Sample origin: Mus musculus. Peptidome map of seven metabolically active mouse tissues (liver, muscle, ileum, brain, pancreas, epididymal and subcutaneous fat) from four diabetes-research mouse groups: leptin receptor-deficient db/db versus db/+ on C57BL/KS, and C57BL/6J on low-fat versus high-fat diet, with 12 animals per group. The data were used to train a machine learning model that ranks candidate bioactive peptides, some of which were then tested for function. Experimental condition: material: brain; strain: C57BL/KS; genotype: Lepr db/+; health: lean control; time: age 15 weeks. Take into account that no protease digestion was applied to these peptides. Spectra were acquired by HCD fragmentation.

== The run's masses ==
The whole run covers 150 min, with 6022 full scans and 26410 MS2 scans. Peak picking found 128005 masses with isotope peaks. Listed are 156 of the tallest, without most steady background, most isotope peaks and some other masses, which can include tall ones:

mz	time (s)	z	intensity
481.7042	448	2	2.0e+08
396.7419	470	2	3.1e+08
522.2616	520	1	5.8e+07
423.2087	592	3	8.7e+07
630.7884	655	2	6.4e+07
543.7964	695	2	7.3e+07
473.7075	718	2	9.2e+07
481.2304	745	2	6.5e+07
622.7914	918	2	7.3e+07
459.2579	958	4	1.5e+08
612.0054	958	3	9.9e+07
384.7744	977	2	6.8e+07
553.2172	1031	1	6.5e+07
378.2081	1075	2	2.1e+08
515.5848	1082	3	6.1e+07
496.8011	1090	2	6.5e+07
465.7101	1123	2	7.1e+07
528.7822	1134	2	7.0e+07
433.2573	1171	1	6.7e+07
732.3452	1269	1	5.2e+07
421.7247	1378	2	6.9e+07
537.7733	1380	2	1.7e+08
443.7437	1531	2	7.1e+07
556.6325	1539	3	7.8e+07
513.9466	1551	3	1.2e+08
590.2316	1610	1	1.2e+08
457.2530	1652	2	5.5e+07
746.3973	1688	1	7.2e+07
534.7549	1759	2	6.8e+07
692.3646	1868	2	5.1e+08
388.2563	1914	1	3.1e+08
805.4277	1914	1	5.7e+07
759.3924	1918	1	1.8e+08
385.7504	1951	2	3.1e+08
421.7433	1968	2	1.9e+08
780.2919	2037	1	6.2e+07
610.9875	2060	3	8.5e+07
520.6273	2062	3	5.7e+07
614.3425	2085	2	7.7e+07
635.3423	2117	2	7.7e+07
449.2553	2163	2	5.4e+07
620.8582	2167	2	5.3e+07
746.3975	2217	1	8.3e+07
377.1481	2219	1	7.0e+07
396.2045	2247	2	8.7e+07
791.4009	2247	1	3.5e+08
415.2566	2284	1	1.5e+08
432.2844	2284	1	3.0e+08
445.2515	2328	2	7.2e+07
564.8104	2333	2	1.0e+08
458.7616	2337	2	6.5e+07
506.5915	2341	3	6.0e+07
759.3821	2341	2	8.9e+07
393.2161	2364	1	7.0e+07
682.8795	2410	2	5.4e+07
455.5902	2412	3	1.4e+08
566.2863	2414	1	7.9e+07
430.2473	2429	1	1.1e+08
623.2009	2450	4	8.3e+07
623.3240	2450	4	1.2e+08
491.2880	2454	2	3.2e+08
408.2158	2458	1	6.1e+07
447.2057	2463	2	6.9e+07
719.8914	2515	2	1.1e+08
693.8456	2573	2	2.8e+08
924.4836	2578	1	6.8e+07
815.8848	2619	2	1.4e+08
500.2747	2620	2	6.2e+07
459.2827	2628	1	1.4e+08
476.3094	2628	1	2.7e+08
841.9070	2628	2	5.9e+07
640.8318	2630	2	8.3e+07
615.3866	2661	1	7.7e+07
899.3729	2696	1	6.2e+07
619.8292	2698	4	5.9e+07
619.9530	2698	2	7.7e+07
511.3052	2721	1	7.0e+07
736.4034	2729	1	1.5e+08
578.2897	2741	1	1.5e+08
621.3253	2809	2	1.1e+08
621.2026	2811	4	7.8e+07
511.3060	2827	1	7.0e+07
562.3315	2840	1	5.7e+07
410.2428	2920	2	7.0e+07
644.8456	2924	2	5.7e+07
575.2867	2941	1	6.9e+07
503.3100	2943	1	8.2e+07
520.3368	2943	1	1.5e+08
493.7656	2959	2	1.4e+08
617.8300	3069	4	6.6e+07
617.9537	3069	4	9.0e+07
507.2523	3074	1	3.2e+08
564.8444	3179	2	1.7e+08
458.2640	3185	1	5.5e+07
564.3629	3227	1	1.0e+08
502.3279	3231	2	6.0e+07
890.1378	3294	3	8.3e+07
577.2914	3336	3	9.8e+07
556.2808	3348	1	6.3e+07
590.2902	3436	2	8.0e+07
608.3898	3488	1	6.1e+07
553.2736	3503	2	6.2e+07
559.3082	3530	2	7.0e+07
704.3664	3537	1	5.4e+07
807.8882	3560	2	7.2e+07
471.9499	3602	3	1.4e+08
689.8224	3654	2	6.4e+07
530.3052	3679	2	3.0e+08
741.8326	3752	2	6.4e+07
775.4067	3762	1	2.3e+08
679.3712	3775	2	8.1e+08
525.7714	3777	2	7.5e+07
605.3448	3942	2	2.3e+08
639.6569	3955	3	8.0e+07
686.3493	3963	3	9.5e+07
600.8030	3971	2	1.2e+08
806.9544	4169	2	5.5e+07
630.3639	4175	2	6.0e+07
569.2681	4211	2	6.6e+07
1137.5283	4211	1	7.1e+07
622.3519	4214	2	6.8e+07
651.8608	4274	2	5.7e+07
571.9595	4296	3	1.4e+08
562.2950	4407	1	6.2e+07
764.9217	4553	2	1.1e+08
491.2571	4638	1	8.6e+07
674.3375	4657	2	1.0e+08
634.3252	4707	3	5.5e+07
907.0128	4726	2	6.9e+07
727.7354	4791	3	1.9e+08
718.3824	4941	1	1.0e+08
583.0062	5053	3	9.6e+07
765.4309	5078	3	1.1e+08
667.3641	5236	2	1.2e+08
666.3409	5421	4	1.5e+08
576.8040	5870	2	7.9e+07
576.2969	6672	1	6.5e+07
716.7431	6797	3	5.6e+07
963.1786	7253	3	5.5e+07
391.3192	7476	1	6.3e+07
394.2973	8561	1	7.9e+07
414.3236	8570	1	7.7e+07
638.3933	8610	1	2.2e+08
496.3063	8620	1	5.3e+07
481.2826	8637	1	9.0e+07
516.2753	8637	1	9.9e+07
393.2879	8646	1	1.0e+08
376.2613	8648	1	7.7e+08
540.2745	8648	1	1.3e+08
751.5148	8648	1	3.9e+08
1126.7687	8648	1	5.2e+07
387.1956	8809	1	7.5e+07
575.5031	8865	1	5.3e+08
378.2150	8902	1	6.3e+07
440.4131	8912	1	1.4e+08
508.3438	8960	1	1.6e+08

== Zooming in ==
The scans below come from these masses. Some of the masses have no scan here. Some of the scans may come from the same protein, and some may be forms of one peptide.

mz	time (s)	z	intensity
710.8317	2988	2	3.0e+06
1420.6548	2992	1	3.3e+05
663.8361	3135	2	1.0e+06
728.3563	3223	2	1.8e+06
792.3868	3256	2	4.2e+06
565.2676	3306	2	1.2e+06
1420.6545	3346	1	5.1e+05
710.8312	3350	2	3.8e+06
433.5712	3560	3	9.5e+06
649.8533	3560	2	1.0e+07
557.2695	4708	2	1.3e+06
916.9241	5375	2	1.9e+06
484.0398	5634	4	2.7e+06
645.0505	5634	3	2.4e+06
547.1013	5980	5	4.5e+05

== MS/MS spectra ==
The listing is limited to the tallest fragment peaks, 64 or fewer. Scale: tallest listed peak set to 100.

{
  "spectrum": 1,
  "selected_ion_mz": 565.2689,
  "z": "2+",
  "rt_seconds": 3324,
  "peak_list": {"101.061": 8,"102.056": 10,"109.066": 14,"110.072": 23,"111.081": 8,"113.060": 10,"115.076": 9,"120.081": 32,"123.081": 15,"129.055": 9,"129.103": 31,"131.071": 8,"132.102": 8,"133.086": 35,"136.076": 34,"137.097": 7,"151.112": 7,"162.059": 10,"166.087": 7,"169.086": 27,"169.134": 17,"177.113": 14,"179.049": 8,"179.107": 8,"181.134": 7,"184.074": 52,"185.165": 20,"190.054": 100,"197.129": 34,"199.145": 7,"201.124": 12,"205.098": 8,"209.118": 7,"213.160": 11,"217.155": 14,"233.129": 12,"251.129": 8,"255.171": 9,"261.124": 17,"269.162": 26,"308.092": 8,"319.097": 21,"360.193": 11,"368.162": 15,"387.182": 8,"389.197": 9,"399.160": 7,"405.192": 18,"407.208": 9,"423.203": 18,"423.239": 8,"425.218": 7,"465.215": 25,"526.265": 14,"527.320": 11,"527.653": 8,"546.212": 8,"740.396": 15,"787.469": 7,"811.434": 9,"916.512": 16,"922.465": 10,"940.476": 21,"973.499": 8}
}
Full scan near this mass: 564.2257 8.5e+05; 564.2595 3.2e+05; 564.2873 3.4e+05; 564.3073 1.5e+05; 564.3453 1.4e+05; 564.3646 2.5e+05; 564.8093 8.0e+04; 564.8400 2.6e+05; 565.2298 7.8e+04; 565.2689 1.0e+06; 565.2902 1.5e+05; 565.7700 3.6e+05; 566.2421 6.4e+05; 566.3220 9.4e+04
Best candidate: (ac)-M(ox)EATLEQHL, confident
Identified fragments:
m/z 132.10: y1
m/z 269.16: y2
m/z 526.27: y4
m/z 740.40: y6
m/z 811.43: y7
m/z 940.48: y8
m/z 190.05: b1
m/z 319.10: b2
m/z 922.47: y8-H2O
m/z 162.06: a1
m/z 102.06: immonium E
m/z 110.07: immonium H

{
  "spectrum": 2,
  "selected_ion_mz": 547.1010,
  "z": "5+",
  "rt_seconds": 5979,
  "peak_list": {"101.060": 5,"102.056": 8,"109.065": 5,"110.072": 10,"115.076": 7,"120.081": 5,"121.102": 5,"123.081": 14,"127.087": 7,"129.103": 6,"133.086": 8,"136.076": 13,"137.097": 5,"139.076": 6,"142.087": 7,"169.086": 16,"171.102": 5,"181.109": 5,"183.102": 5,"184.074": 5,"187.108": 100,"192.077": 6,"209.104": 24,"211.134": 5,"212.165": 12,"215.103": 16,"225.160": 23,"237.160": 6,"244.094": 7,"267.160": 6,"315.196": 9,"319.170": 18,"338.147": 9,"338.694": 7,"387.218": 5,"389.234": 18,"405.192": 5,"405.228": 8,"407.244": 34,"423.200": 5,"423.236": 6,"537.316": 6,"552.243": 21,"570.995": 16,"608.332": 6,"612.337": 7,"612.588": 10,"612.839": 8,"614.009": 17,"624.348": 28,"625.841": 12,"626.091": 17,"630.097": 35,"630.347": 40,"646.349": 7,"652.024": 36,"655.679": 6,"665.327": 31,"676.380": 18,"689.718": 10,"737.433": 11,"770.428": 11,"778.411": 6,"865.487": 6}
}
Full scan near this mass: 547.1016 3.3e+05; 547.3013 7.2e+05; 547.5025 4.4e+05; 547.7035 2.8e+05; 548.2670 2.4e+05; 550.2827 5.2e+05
Best candidate: DVAHEILNEAYRKVLDQLSARKY, confident
Identified fragments:
m/z 537.32: y4
m/z 624.35: y5
m/z 737.43: y6
m/z 865.49: y7
m/z 571.00: y14(3+)
m/z 614.01: y15(3+)
m/z 652.02: y16(3+)
m/z 689.72: y17(3+)
m/z 770.43: y19(3+)
m/z 215.10: b2
m/z 423.20: b4
m/z 552.24: b5
m/z 665.33: b6
m/z 778.41: b7
m/z 405.19: b4-H2O
m/z 187.11: a2
m/z 181.11: internal AH-CO
m/z 209.10: internal AH
m/z 244.09: internal NE
m/z 338.15: internal AHE
m/z 102.06: immonium E
m/z 110.07: immonium H
m/z 136.08: immonium Y

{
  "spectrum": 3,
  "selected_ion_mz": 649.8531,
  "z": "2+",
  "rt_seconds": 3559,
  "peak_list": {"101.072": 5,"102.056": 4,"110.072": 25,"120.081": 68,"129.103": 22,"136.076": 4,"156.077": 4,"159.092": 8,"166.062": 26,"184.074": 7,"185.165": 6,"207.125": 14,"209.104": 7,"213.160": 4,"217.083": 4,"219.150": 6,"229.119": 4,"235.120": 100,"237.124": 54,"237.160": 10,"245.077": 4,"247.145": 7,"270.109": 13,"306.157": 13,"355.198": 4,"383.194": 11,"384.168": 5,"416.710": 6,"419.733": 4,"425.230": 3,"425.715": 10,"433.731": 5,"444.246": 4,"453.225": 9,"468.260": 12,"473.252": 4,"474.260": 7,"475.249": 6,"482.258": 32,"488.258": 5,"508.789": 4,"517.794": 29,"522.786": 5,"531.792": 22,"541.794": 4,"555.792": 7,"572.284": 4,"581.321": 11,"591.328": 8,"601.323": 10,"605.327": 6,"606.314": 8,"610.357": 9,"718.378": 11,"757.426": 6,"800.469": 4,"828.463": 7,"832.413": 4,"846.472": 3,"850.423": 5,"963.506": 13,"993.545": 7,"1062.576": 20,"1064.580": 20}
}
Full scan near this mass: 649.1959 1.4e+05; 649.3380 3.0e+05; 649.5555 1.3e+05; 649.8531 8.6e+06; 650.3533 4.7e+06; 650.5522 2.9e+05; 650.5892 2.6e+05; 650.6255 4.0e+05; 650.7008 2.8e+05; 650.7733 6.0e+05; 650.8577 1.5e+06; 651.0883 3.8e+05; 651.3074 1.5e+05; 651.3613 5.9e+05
Best candidate: PHAFKPGDLVFA, confident
Identified fragments:
m/z 237.12: y2
m/z 718.38: y7
m/z 846.47: y8
m/z 993.55: y9
m/z 1064.58: y10
m/z 601.32: y11(2+)
m/z 235.12: b2
m/z 306.16: b3
m/z 453.23: b4
m/z 581.32: b5
m/z 850.42: b8
m/z 425.72: b8(2+)
m/z 963.51: b9
m/z 482.26: b9(2+)
m/z 1062.58: b10
m/z 531.79: b10(2+)
m/z 605.33: b11(2+)
m/z 828.46: y8-H2O
m/z 832.41: b8-H2O
m/z 416.71: b8-H2O(2+)
m/z 473.25: b9-H2O(2+)
m/z 522.79: b10-H2O(2+)
m/z 207.13: a2
m/z 425.23: a4
m/z 185.17: internal LV-CO
m/z 209.10: internal HA
m/z 213.16: internal LV
m/z 219.15: internal VF-CO
m/z 229.12: internal DL
m/z 247.15: internal VF
m/z 270.11: internal PGD
m/z 383.19: internal PGDL
m/z 110.07: immonium H
m/z 120.08: immonium F

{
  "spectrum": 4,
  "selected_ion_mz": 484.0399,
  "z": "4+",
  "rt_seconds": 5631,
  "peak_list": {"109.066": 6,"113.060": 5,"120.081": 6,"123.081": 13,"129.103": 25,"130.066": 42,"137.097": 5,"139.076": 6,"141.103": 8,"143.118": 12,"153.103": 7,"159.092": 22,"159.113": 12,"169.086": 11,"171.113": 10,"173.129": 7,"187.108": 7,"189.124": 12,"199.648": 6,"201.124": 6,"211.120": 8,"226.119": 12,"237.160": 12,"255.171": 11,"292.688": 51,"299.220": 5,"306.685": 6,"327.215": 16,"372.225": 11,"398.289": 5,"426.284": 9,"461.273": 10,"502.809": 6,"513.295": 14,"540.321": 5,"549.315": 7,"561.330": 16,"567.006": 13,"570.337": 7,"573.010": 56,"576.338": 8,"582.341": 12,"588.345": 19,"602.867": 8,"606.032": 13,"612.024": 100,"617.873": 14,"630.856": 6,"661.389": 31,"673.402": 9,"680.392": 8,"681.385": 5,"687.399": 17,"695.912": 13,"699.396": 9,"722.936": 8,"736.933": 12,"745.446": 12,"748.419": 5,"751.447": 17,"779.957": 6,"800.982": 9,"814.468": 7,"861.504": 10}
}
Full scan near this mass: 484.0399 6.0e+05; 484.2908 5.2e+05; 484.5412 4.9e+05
Best candidate: VARVWSLMRFLIKGSVA, confident
Identified fragments:
m/z 189.12: y2
m/z 461.27: y5
m/z 561.33: y10(2+)
m/z 617.87: y11(2+)
m/z 661.39: y12(2+)
m/z 588.35: y15(3+)
m/z 612.02: y16(3+)
m/z 171.11: b2
m/z 327.22: b3
m/z 426.28: b4
m/z 306.69: b5(2+)
m/z 699.40: b6
m/z 680.39: b11(2+)
m/z 736.93: b12(2+)
m/z 800.98: b13(2+)
m/z 582.34: b15(3+)
m/z 153.10: b2-H2O
m/z 681.39: b6-H2O
m/z 143.12: a2
m/z 299.22: a3
m/z 398.29: a4
m/z 159.11: internal SV-CO
m/z 173.13: internal SL-CO
m/z 187.11: internal SV
m/z 201.12: internal SL
m/z 372.23: internal KGSV
m/z 513.30: internal ARVW
m/z 120.08: immonium F
m/z 159.09: immonium W

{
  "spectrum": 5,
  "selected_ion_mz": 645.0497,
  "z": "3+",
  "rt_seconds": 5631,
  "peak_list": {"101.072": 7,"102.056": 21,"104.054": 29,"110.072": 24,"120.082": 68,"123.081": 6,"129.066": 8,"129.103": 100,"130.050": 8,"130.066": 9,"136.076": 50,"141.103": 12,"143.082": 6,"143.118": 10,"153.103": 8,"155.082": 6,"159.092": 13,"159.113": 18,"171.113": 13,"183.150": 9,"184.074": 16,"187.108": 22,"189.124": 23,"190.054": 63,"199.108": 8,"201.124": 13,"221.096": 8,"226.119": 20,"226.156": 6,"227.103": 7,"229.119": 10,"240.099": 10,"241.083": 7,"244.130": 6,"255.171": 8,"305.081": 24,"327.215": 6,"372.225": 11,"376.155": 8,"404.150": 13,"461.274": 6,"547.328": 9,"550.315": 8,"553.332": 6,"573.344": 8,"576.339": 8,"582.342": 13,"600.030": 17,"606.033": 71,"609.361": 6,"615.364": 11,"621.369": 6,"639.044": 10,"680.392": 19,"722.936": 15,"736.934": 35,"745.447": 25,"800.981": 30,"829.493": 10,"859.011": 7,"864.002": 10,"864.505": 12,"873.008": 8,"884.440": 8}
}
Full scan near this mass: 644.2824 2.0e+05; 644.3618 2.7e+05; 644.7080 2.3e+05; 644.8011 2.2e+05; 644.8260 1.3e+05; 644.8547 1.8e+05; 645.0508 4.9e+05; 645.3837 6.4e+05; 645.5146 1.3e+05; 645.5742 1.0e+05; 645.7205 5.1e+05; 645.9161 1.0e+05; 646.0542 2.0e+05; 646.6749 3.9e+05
Same neutral mass as scan 4, at another charge and at about the same time. The peaks in common include that scan's b2, b3, b11(2+), b12(2+), b13(2+), y2 and y5.
Best candidate: VARVWSLMRFLIKGSVA, confident
Identified fragments:
m/z 189.12: y2
m/z 461.27: y5
m/z 171.11: b2
m/z 327.22: b3
m/z 550.32: b9(2+)
m/z 680.39: b11(2+)
m/z 736.93: b12(2+)
m/z 800.98: b13(2+)
m/z 829.49: b14(2+)
m/z 873.01: b15(2+)
m/z 609.36: y11-NH3(2+)
m/z 153.10: b2-H2O
m/z 864.00: b15-H2O(2+)
m/z 143.12: a2
m/z 639.04: parent-H2O(3+)
m/z 226.12: internal GSV-H2O
m/z 244.13: internal GSV
m/z 372.23: internal KGSV
m/z 104.05: immonium M
m/z 120.08: immonium F
m/z 159.09: immonium W
m/z 864.51: b15-H2O(2+)+i

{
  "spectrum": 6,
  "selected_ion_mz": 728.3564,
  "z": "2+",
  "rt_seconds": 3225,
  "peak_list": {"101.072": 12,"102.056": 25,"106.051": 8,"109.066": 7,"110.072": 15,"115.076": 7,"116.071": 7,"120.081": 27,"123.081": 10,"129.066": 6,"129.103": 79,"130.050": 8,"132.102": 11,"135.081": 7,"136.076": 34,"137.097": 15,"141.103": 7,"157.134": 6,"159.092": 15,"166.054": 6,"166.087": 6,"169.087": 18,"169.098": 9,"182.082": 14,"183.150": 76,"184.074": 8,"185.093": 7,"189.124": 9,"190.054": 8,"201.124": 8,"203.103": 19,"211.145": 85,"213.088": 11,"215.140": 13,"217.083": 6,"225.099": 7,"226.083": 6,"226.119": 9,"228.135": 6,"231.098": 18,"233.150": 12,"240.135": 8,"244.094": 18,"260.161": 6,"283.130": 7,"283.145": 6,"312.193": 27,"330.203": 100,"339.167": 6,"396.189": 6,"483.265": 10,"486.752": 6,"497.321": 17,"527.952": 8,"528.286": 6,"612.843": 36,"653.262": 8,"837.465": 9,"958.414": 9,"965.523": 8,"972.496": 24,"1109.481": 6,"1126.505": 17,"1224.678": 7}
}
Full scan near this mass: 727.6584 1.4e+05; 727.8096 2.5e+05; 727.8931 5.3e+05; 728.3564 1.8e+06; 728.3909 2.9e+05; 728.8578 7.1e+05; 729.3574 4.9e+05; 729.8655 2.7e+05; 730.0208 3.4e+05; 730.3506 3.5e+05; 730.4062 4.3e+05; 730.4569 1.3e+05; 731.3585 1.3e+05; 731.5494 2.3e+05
Best candidate: ENLGGSAVDDPAPLT, probable
Identified fragments:
m/z 233.15: y2
m/z 330.20: y3
m/z 244.09: b2
m/z 958.41: b10
m/z 1126.51: b12
m/z 215.14: y2-H2O
m/z 312.19: y3-H2O
m/z 226.08: b2-H2O
m/z 339.17: b3-H2O
m/z 396.19: b4-H2O
m/z 1109.48: b12-NH3
m/z 102.06: a1
m/z 228.14: internal LGG

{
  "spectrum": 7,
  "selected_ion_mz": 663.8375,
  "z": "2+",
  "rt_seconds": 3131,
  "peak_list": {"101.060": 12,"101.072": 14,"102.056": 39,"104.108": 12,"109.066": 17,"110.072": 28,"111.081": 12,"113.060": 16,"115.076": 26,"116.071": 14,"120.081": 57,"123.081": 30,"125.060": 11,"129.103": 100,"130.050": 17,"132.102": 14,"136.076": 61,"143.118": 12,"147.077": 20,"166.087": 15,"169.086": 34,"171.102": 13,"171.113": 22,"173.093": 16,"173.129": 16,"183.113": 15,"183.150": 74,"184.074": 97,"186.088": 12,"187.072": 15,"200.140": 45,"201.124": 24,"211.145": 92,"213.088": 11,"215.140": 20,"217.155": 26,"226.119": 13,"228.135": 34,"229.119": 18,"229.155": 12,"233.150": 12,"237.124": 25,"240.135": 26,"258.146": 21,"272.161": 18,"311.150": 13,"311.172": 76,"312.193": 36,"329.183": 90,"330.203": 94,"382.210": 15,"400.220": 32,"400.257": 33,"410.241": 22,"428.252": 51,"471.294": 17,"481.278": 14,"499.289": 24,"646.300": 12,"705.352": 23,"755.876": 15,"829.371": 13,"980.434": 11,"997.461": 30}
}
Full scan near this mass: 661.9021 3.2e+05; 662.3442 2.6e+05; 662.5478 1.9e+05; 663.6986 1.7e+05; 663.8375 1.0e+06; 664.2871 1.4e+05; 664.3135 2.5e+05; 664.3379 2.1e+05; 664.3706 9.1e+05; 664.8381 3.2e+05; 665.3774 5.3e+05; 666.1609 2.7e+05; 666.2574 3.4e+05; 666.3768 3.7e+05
Against scan 6, this peptide measures about 129.04 Da lighter. The peaks in common include that scan's y2 and y3. Moved by the same mass: scan 6's b10 to 829.37 (b9 here), b12 to 997.46 (b11 here).
Best candidate: NLGGSAVDDPAPLT, probable
Identified fragments:
m/z 233.15: y2
m/z 330.20: y3
m/z 228.14: b2
m/z 829.37: b9
m/z 997.46: b11
m/z 102.06: y1-H2O
m/z 215.14: y2-H2O
m/z 312.19: y3-H2O
m/z 980.43: b11-NH3
m/z 200.14: a2

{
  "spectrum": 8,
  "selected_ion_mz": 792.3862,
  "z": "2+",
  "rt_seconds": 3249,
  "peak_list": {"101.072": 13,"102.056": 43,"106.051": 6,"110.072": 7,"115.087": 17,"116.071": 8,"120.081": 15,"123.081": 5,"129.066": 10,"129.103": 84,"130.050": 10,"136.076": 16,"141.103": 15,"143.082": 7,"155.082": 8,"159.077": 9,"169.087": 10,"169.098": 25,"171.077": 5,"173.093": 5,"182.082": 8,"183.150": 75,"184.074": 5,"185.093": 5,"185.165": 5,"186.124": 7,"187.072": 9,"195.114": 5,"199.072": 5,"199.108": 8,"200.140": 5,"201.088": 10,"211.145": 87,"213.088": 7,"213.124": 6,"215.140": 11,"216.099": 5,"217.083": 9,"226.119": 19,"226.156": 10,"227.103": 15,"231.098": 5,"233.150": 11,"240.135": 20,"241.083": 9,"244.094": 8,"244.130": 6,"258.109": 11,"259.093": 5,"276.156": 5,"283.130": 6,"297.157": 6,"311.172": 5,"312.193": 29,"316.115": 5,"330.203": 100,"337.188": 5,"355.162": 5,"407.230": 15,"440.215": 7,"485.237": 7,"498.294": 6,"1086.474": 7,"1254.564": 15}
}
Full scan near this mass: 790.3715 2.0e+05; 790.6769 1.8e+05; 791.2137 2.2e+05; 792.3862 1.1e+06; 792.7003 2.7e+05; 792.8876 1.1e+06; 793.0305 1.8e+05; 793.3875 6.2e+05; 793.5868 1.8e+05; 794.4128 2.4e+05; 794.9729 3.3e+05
Against scan 6, this peptide measures about 128.06 Da heavier. Shared peaks include that scan's y2 and y3. Shifted by that mass: that scan's b10 to 1086.47 (b12 here), b12 to 1254.56 (b14 here).
Best candidate: AGENLGGSAVDDPAPLT, probable
Identified fragments:
m/z 233.15: y2
m/z 330.20: y3
m/z 498.29: y5
m/z 129.07: b2
m/z 258.11: b3
m/z 485.24: b5
m/z 1086.47: b12
m/z 1254.56: b14
m/z 102.06: y1-H2O
m/z 215.14: y2-H2O
m/z 312.19: y3-H2O
m/z 101.07: a2
m/z 216.10: internal GSA

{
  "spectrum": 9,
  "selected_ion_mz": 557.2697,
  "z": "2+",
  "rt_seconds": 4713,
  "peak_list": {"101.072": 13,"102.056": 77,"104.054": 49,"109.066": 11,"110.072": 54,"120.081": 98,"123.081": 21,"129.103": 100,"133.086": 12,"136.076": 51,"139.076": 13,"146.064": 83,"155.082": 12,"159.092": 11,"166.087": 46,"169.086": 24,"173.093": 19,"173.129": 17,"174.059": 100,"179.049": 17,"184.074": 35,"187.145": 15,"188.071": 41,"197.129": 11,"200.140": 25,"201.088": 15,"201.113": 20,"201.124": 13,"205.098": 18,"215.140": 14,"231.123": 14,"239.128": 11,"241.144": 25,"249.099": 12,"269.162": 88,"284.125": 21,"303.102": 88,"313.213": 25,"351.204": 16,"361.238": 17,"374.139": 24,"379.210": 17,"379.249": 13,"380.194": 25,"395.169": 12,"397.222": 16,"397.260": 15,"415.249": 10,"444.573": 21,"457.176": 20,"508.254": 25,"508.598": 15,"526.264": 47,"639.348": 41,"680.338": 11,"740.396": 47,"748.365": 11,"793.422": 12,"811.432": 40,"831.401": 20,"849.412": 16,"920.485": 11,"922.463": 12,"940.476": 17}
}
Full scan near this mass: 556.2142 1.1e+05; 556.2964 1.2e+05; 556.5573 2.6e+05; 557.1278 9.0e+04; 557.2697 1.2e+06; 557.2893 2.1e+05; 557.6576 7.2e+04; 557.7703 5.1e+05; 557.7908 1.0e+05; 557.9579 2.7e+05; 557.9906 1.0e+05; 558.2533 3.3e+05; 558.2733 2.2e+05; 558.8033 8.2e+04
Compared with scan 1, the neutral mass is about 16.00 Da lighter. Recurring here: that scan's y2, y4, y6, y7 and y8. Moved by the same mass: that scan's b1 to 174.06, b2 to 303.10.
Best candidate: (ac)-MEATLEQHL, confident
Identified fragments:
m/z 269.16: y2
m/z 397.22: y3
m/z 526.26: y4
m/z 639.35: y5
m/z 740.40: y6
m/z 811.43: y7
m/z 940.48: y8
m/z 174.06: b1
m/z 303.10: b2
m/z 374.14: b3
m/z 379.21: y3-H2O
m/z 380.19: y3-NH3
m/z 508.25: y4-H2O
m/z 793.42: y7-H2O
m/z 922.46: y8-H2O
m/z 457.18: b4-H2O
m/z 146.06: a1
m/z 155.08: internal AT-H2O
m/z 173.09: internal AT
m/z 187.15: internal TL-CO
m/z 197.13: internal TL-H2O
m/z 201.09: internal EA
m/z 215.14: internal TL
m/z 395.17: internal EQH
m/z 101.07: immonium Q
m/z 102.06: immonium E
m/z 104.05: immonium M
m/z 110.07: immonium H

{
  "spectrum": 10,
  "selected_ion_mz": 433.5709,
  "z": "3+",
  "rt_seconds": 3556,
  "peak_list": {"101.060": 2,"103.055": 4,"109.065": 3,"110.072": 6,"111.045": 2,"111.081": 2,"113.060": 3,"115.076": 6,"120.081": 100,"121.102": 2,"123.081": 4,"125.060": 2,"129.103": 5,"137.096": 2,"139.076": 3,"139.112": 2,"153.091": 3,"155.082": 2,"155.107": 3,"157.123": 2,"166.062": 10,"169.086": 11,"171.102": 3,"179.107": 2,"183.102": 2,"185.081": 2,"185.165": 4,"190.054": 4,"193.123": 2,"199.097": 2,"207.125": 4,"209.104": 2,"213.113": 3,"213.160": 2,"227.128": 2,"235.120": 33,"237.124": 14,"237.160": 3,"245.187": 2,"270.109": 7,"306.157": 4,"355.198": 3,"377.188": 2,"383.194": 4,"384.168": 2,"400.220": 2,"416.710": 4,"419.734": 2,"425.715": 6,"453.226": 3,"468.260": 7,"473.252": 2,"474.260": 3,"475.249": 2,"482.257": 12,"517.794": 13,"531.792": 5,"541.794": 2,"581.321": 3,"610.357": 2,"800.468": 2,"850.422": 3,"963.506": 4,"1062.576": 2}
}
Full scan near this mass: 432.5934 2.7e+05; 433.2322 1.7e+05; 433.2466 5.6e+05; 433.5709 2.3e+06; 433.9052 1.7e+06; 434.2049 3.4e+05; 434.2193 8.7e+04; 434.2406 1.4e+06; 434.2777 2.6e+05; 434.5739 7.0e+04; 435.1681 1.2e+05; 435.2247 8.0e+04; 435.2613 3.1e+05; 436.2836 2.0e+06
The same neutral mass as scan 3, at another charge and at about the same time. The peaks in common include that scan's b5, b8, b8(2+), b9, b9(2+), b10, b10(2+) and y2.
Best candidate: PHAFKPGDLVFA, confident
Identified fragments:
m/z 237.12: y2
m/z 235.12: b2
m/z 306.16: b3
m/z 453.23: b4
m/z 581.32: b5
m/z 850.42: b8
m/z 425.72: b8(2+)
m/z 963.51: b9
m/z 482.26: b9(2+)
m/z 1062.58: b10
m/z 531.79: b10(2+)
m/z 416.71: b8-H2O(2+)
m/z 473.25: b9-H2O(2+)
m/z 207.13: a2
m/z 155.08: internal PG
m/z 185.17: internal LV-CO
m/z 209.10: internal HA
m/z 213.16: internal LV
m/z 270.11: internal PGD
m/z 383.19: internal PGDL
m/z 110.07: immonium H
m/z 120.08: immonium F

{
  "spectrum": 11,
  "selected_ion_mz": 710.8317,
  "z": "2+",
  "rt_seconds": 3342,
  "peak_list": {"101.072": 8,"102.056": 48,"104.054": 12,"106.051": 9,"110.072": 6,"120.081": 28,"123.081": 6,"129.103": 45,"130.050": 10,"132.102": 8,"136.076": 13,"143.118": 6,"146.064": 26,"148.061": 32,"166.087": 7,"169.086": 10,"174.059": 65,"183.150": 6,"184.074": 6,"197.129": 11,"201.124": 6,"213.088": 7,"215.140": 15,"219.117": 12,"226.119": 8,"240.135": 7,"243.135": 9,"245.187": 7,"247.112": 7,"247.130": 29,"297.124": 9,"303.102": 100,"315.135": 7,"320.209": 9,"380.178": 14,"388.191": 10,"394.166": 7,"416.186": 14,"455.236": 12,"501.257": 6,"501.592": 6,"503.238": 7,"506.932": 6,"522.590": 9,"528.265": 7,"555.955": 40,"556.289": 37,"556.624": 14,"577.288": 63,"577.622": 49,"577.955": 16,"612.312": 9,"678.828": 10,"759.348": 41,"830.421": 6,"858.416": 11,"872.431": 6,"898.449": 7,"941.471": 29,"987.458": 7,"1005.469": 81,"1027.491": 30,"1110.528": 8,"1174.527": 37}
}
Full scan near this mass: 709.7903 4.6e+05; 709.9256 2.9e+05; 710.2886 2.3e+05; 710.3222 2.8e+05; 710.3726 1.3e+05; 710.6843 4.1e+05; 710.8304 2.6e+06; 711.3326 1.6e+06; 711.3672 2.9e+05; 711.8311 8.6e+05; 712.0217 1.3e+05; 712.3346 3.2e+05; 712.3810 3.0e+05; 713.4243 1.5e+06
Best candidate: (ac)-MEIPRQTEM(ox)VE, confident
Identified fragments:
m/z 148.06: y1
m/z 247.13: y2
m/z 394.17: y3
m/z 1005.47: y8
m/z 503.24: y8(2+)
m/z 174.06: b1
m/z 303.10: b2
m/z 416.19: b3
m/z 898.45: b7
m/z 1027.49: b8
m/z 1174.53: b9
m/z 130.05: y1-H2O
m/z 941.47: y8-CH4SO
m/z 987.46: y8-H2O
m/z 1110.53: b9-CH4SO
m/z 146.06: a1
m/z 388.19: a3
m/z 678.83: parent-CH4SO(2+)
m/z 612.31: internal PRQTE
m/z 759.35: internal PRQTEM(ox)
m/z 101.07: immonium Q
m/z 102.06: immonium E
m/z 104.05: immonium M

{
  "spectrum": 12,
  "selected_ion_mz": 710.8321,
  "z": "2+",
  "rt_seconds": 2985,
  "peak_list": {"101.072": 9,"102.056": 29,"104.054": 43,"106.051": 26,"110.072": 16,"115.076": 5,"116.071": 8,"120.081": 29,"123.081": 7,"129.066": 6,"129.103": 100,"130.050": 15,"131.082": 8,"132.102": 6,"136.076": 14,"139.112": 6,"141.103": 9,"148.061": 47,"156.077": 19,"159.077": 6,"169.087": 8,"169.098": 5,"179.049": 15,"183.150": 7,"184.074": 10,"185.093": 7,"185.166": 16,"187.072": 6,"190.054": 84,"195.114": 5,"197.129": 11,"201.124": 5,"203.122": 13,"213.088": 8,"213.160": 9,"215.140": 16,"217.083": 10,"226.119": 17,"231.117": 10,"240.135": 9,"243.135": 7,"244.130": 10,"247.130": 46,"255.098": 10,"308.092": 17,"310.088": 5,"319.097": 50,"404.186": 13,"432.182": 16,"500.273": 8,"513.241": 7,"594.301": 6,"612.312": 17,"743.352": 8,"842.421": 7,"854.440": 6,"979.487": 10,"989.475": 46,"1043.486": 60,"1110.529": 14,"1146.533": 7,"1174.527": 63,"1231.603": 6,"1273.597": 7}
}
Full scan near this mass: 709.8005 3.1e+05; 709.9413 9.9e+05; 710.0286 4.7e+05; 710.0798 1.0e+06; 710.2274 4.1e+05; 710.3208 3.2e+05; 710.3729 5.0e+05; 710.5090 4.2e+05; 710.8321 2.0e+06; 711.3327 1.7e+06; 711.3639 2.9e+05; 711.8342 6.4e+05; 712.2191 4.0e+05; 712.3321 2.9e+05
The same precursor as scan 11, but 6 min earlier. A modification may sit on another residue here, which would move the fragments between the two sites. The peaks in common include scan 11's b9, y1 and y2.
Best candidate: (ac)-M(ox)EIPRQTEMVE, confident
Identified fragments:
m/z 148.06: y1
m/z 247.13: y2
m/z 989.48: y8
m/z 1231.60: y10
m/z 190.05: b1
m/z 319.10: b2
m/z 432.18: b3
m/z 1043.49: b8
m/z 1174.53: b9
m/z 1273.60: b10
m/z 130.05: y1-H2O
m/z 255.10: b2-CH4SO
m/z 979.49: b8-CH4SO
m/z 513.24: b8-H2O(2+)
m/z 1110.53: b9-CH4SO
m/z 404.19: a3
m/z 1146.53: a9
m/z 203.12: internal MV-CO
m/z 215.14: internal EI-CO
m/z 231.12: internal MV
m/z 243.14: internal EI
m/z 612.31: internal PRQTE
m/z 743.35: internal PRQTEM
m/z 101.07: immonium Q
m/z 102.06: immonium E
m/z 104.05: immonium M

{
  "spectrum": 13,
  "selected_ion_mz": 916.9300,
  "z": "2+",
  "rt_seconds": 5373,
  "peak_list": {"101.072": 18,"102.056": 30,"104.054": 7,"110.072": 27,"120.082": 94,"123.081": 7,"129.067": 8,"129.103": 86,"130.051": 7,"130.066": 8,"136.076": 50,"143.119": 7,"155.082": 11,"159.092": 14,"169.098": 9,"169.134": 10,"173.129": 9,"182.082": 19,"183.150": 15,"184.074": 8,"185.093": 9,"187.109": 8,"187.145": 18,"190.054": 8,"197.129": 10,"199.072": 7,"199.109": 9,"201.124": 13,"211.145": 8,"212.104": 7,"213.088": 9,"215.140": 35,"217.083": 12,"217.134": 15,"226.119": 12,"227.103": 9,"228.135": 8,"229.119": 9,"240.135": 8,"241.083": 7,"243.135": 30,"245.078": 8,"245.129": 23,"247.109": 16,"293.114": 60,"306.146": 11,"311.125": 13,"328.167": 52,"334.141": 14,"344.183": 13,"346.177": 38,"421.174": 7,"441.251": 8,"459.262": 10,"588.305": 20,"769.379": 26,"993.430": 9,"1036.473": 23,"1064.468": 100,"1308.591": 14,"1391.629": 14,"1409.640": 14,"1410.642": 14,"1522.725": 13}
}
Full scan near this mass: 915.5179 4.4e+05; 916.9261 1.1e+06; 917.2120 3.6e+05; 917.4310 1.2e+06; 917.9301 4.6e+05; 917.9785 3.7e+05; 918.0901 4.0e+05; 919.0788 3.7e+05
Best candidate: (ac)-SGFSSEERAAPFTLEY, confident
Identified fragments:
m/z 182.08: y1
m/z 311.13: y2
m/z 769.38: y6
m/z 130.05: b1
m/z 334.14: b3
m/z 421.17: b4
m/z 993.43: b9
m/z 1064.47: b10
m/z 1308.59: b12
m/z 1409.64: b13
m/z 1522.73: b14
m/z 293.11: y2-H2O
m/z 1391.63: b13-H2O
m/z 102.06: a1
m/z 306.15: a3
m/z 1036.47: a10
m/z 169.10: internal AP
m/z 187.15: internal TL-CO
m/z 197.13: internal TL-H2O
m/z 199.07: internal SE-H2O
m/z 215.14: internal TL
m/z 217.08: internal SE
m/z 217.13: internal PF-CO
m/z 240.14: internal AAP
m/z 243.14: internal LE
m/z 245.13: internal PF
m/z 328.17: internal PFT-H2O
m/z 344.18: internal TLE
m/z 346.18: internal PFT
m/z 459.26: internal PFTL
m/z 588.31: internal PFTLE
m/z 120.08: immonium F
m/z 136.08: immonium Y
m/z 1410.64: b13+i

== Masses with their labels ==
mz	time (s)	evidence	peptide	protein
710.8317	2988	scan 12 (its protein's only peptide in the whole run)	(ac)-M(ox)EIPRQTEMVE	Slc38a3 (rests on one peptide)
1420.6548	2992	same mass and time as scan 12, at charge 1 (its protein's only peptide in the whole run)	(ac)-M(ox)EIPRQTEMVE	Slc38a3 (rests on one peptide)
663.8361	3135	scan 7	NLGGSAVDDPAPLT	Adcyap1
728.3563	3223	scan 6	ENLGGSAVDDPAPLT	Adcyap1
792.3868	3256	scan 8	AGENLGGSAVDDPAPLT	Adcyap1
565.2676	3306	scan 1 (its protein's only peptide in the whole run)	(ac)-M(ox)EATLEQHL	Lamtor5 (rests on one peptide)
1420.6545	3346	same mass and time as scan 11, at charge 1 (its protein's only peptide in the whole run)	(ac)-MEIPRQTEM(ox)VE	Slc38a3 (rests on one peptide)
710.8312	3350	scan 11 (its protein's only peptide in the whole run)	(ac)-MEIPRQTEM(ox)VE	Slc38a3 (rests on one peptide)
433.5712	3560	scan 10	PHAFKPGDLVFA	Hdgfl2
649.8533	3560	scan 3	PHAFKPGDLVFA	Hdgfl2
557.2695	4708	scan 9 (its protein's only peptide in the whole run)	(ac)-MEATLEQHL	Lamtor5 (rests on one peptide)
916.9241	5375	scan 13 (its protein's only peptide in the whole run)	(ac)-SGFSSEERAAPFTLEY	Ppa1 (rests on one peptide)
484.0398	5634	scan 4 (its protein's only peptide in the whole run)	VARVWSLMRFLIKGSVA	Micos13 (rests on one peptide)
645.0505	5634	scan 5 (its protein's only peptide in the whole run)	VARVWSLMRFLIKGSVA	Micos13 (rests on one peptide)
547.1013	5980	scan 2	DVAHEILNEAYRKVLDQLSARKY	Adcyap1

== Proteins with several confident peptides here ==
- Scans 2, 6, 7 and 8: 4 peptides of Pituitary adenylate cyclase-activating polypeptide (Adcyap1, O70176). These scans cover residues 81-103 and 112-128 of its 175 residues.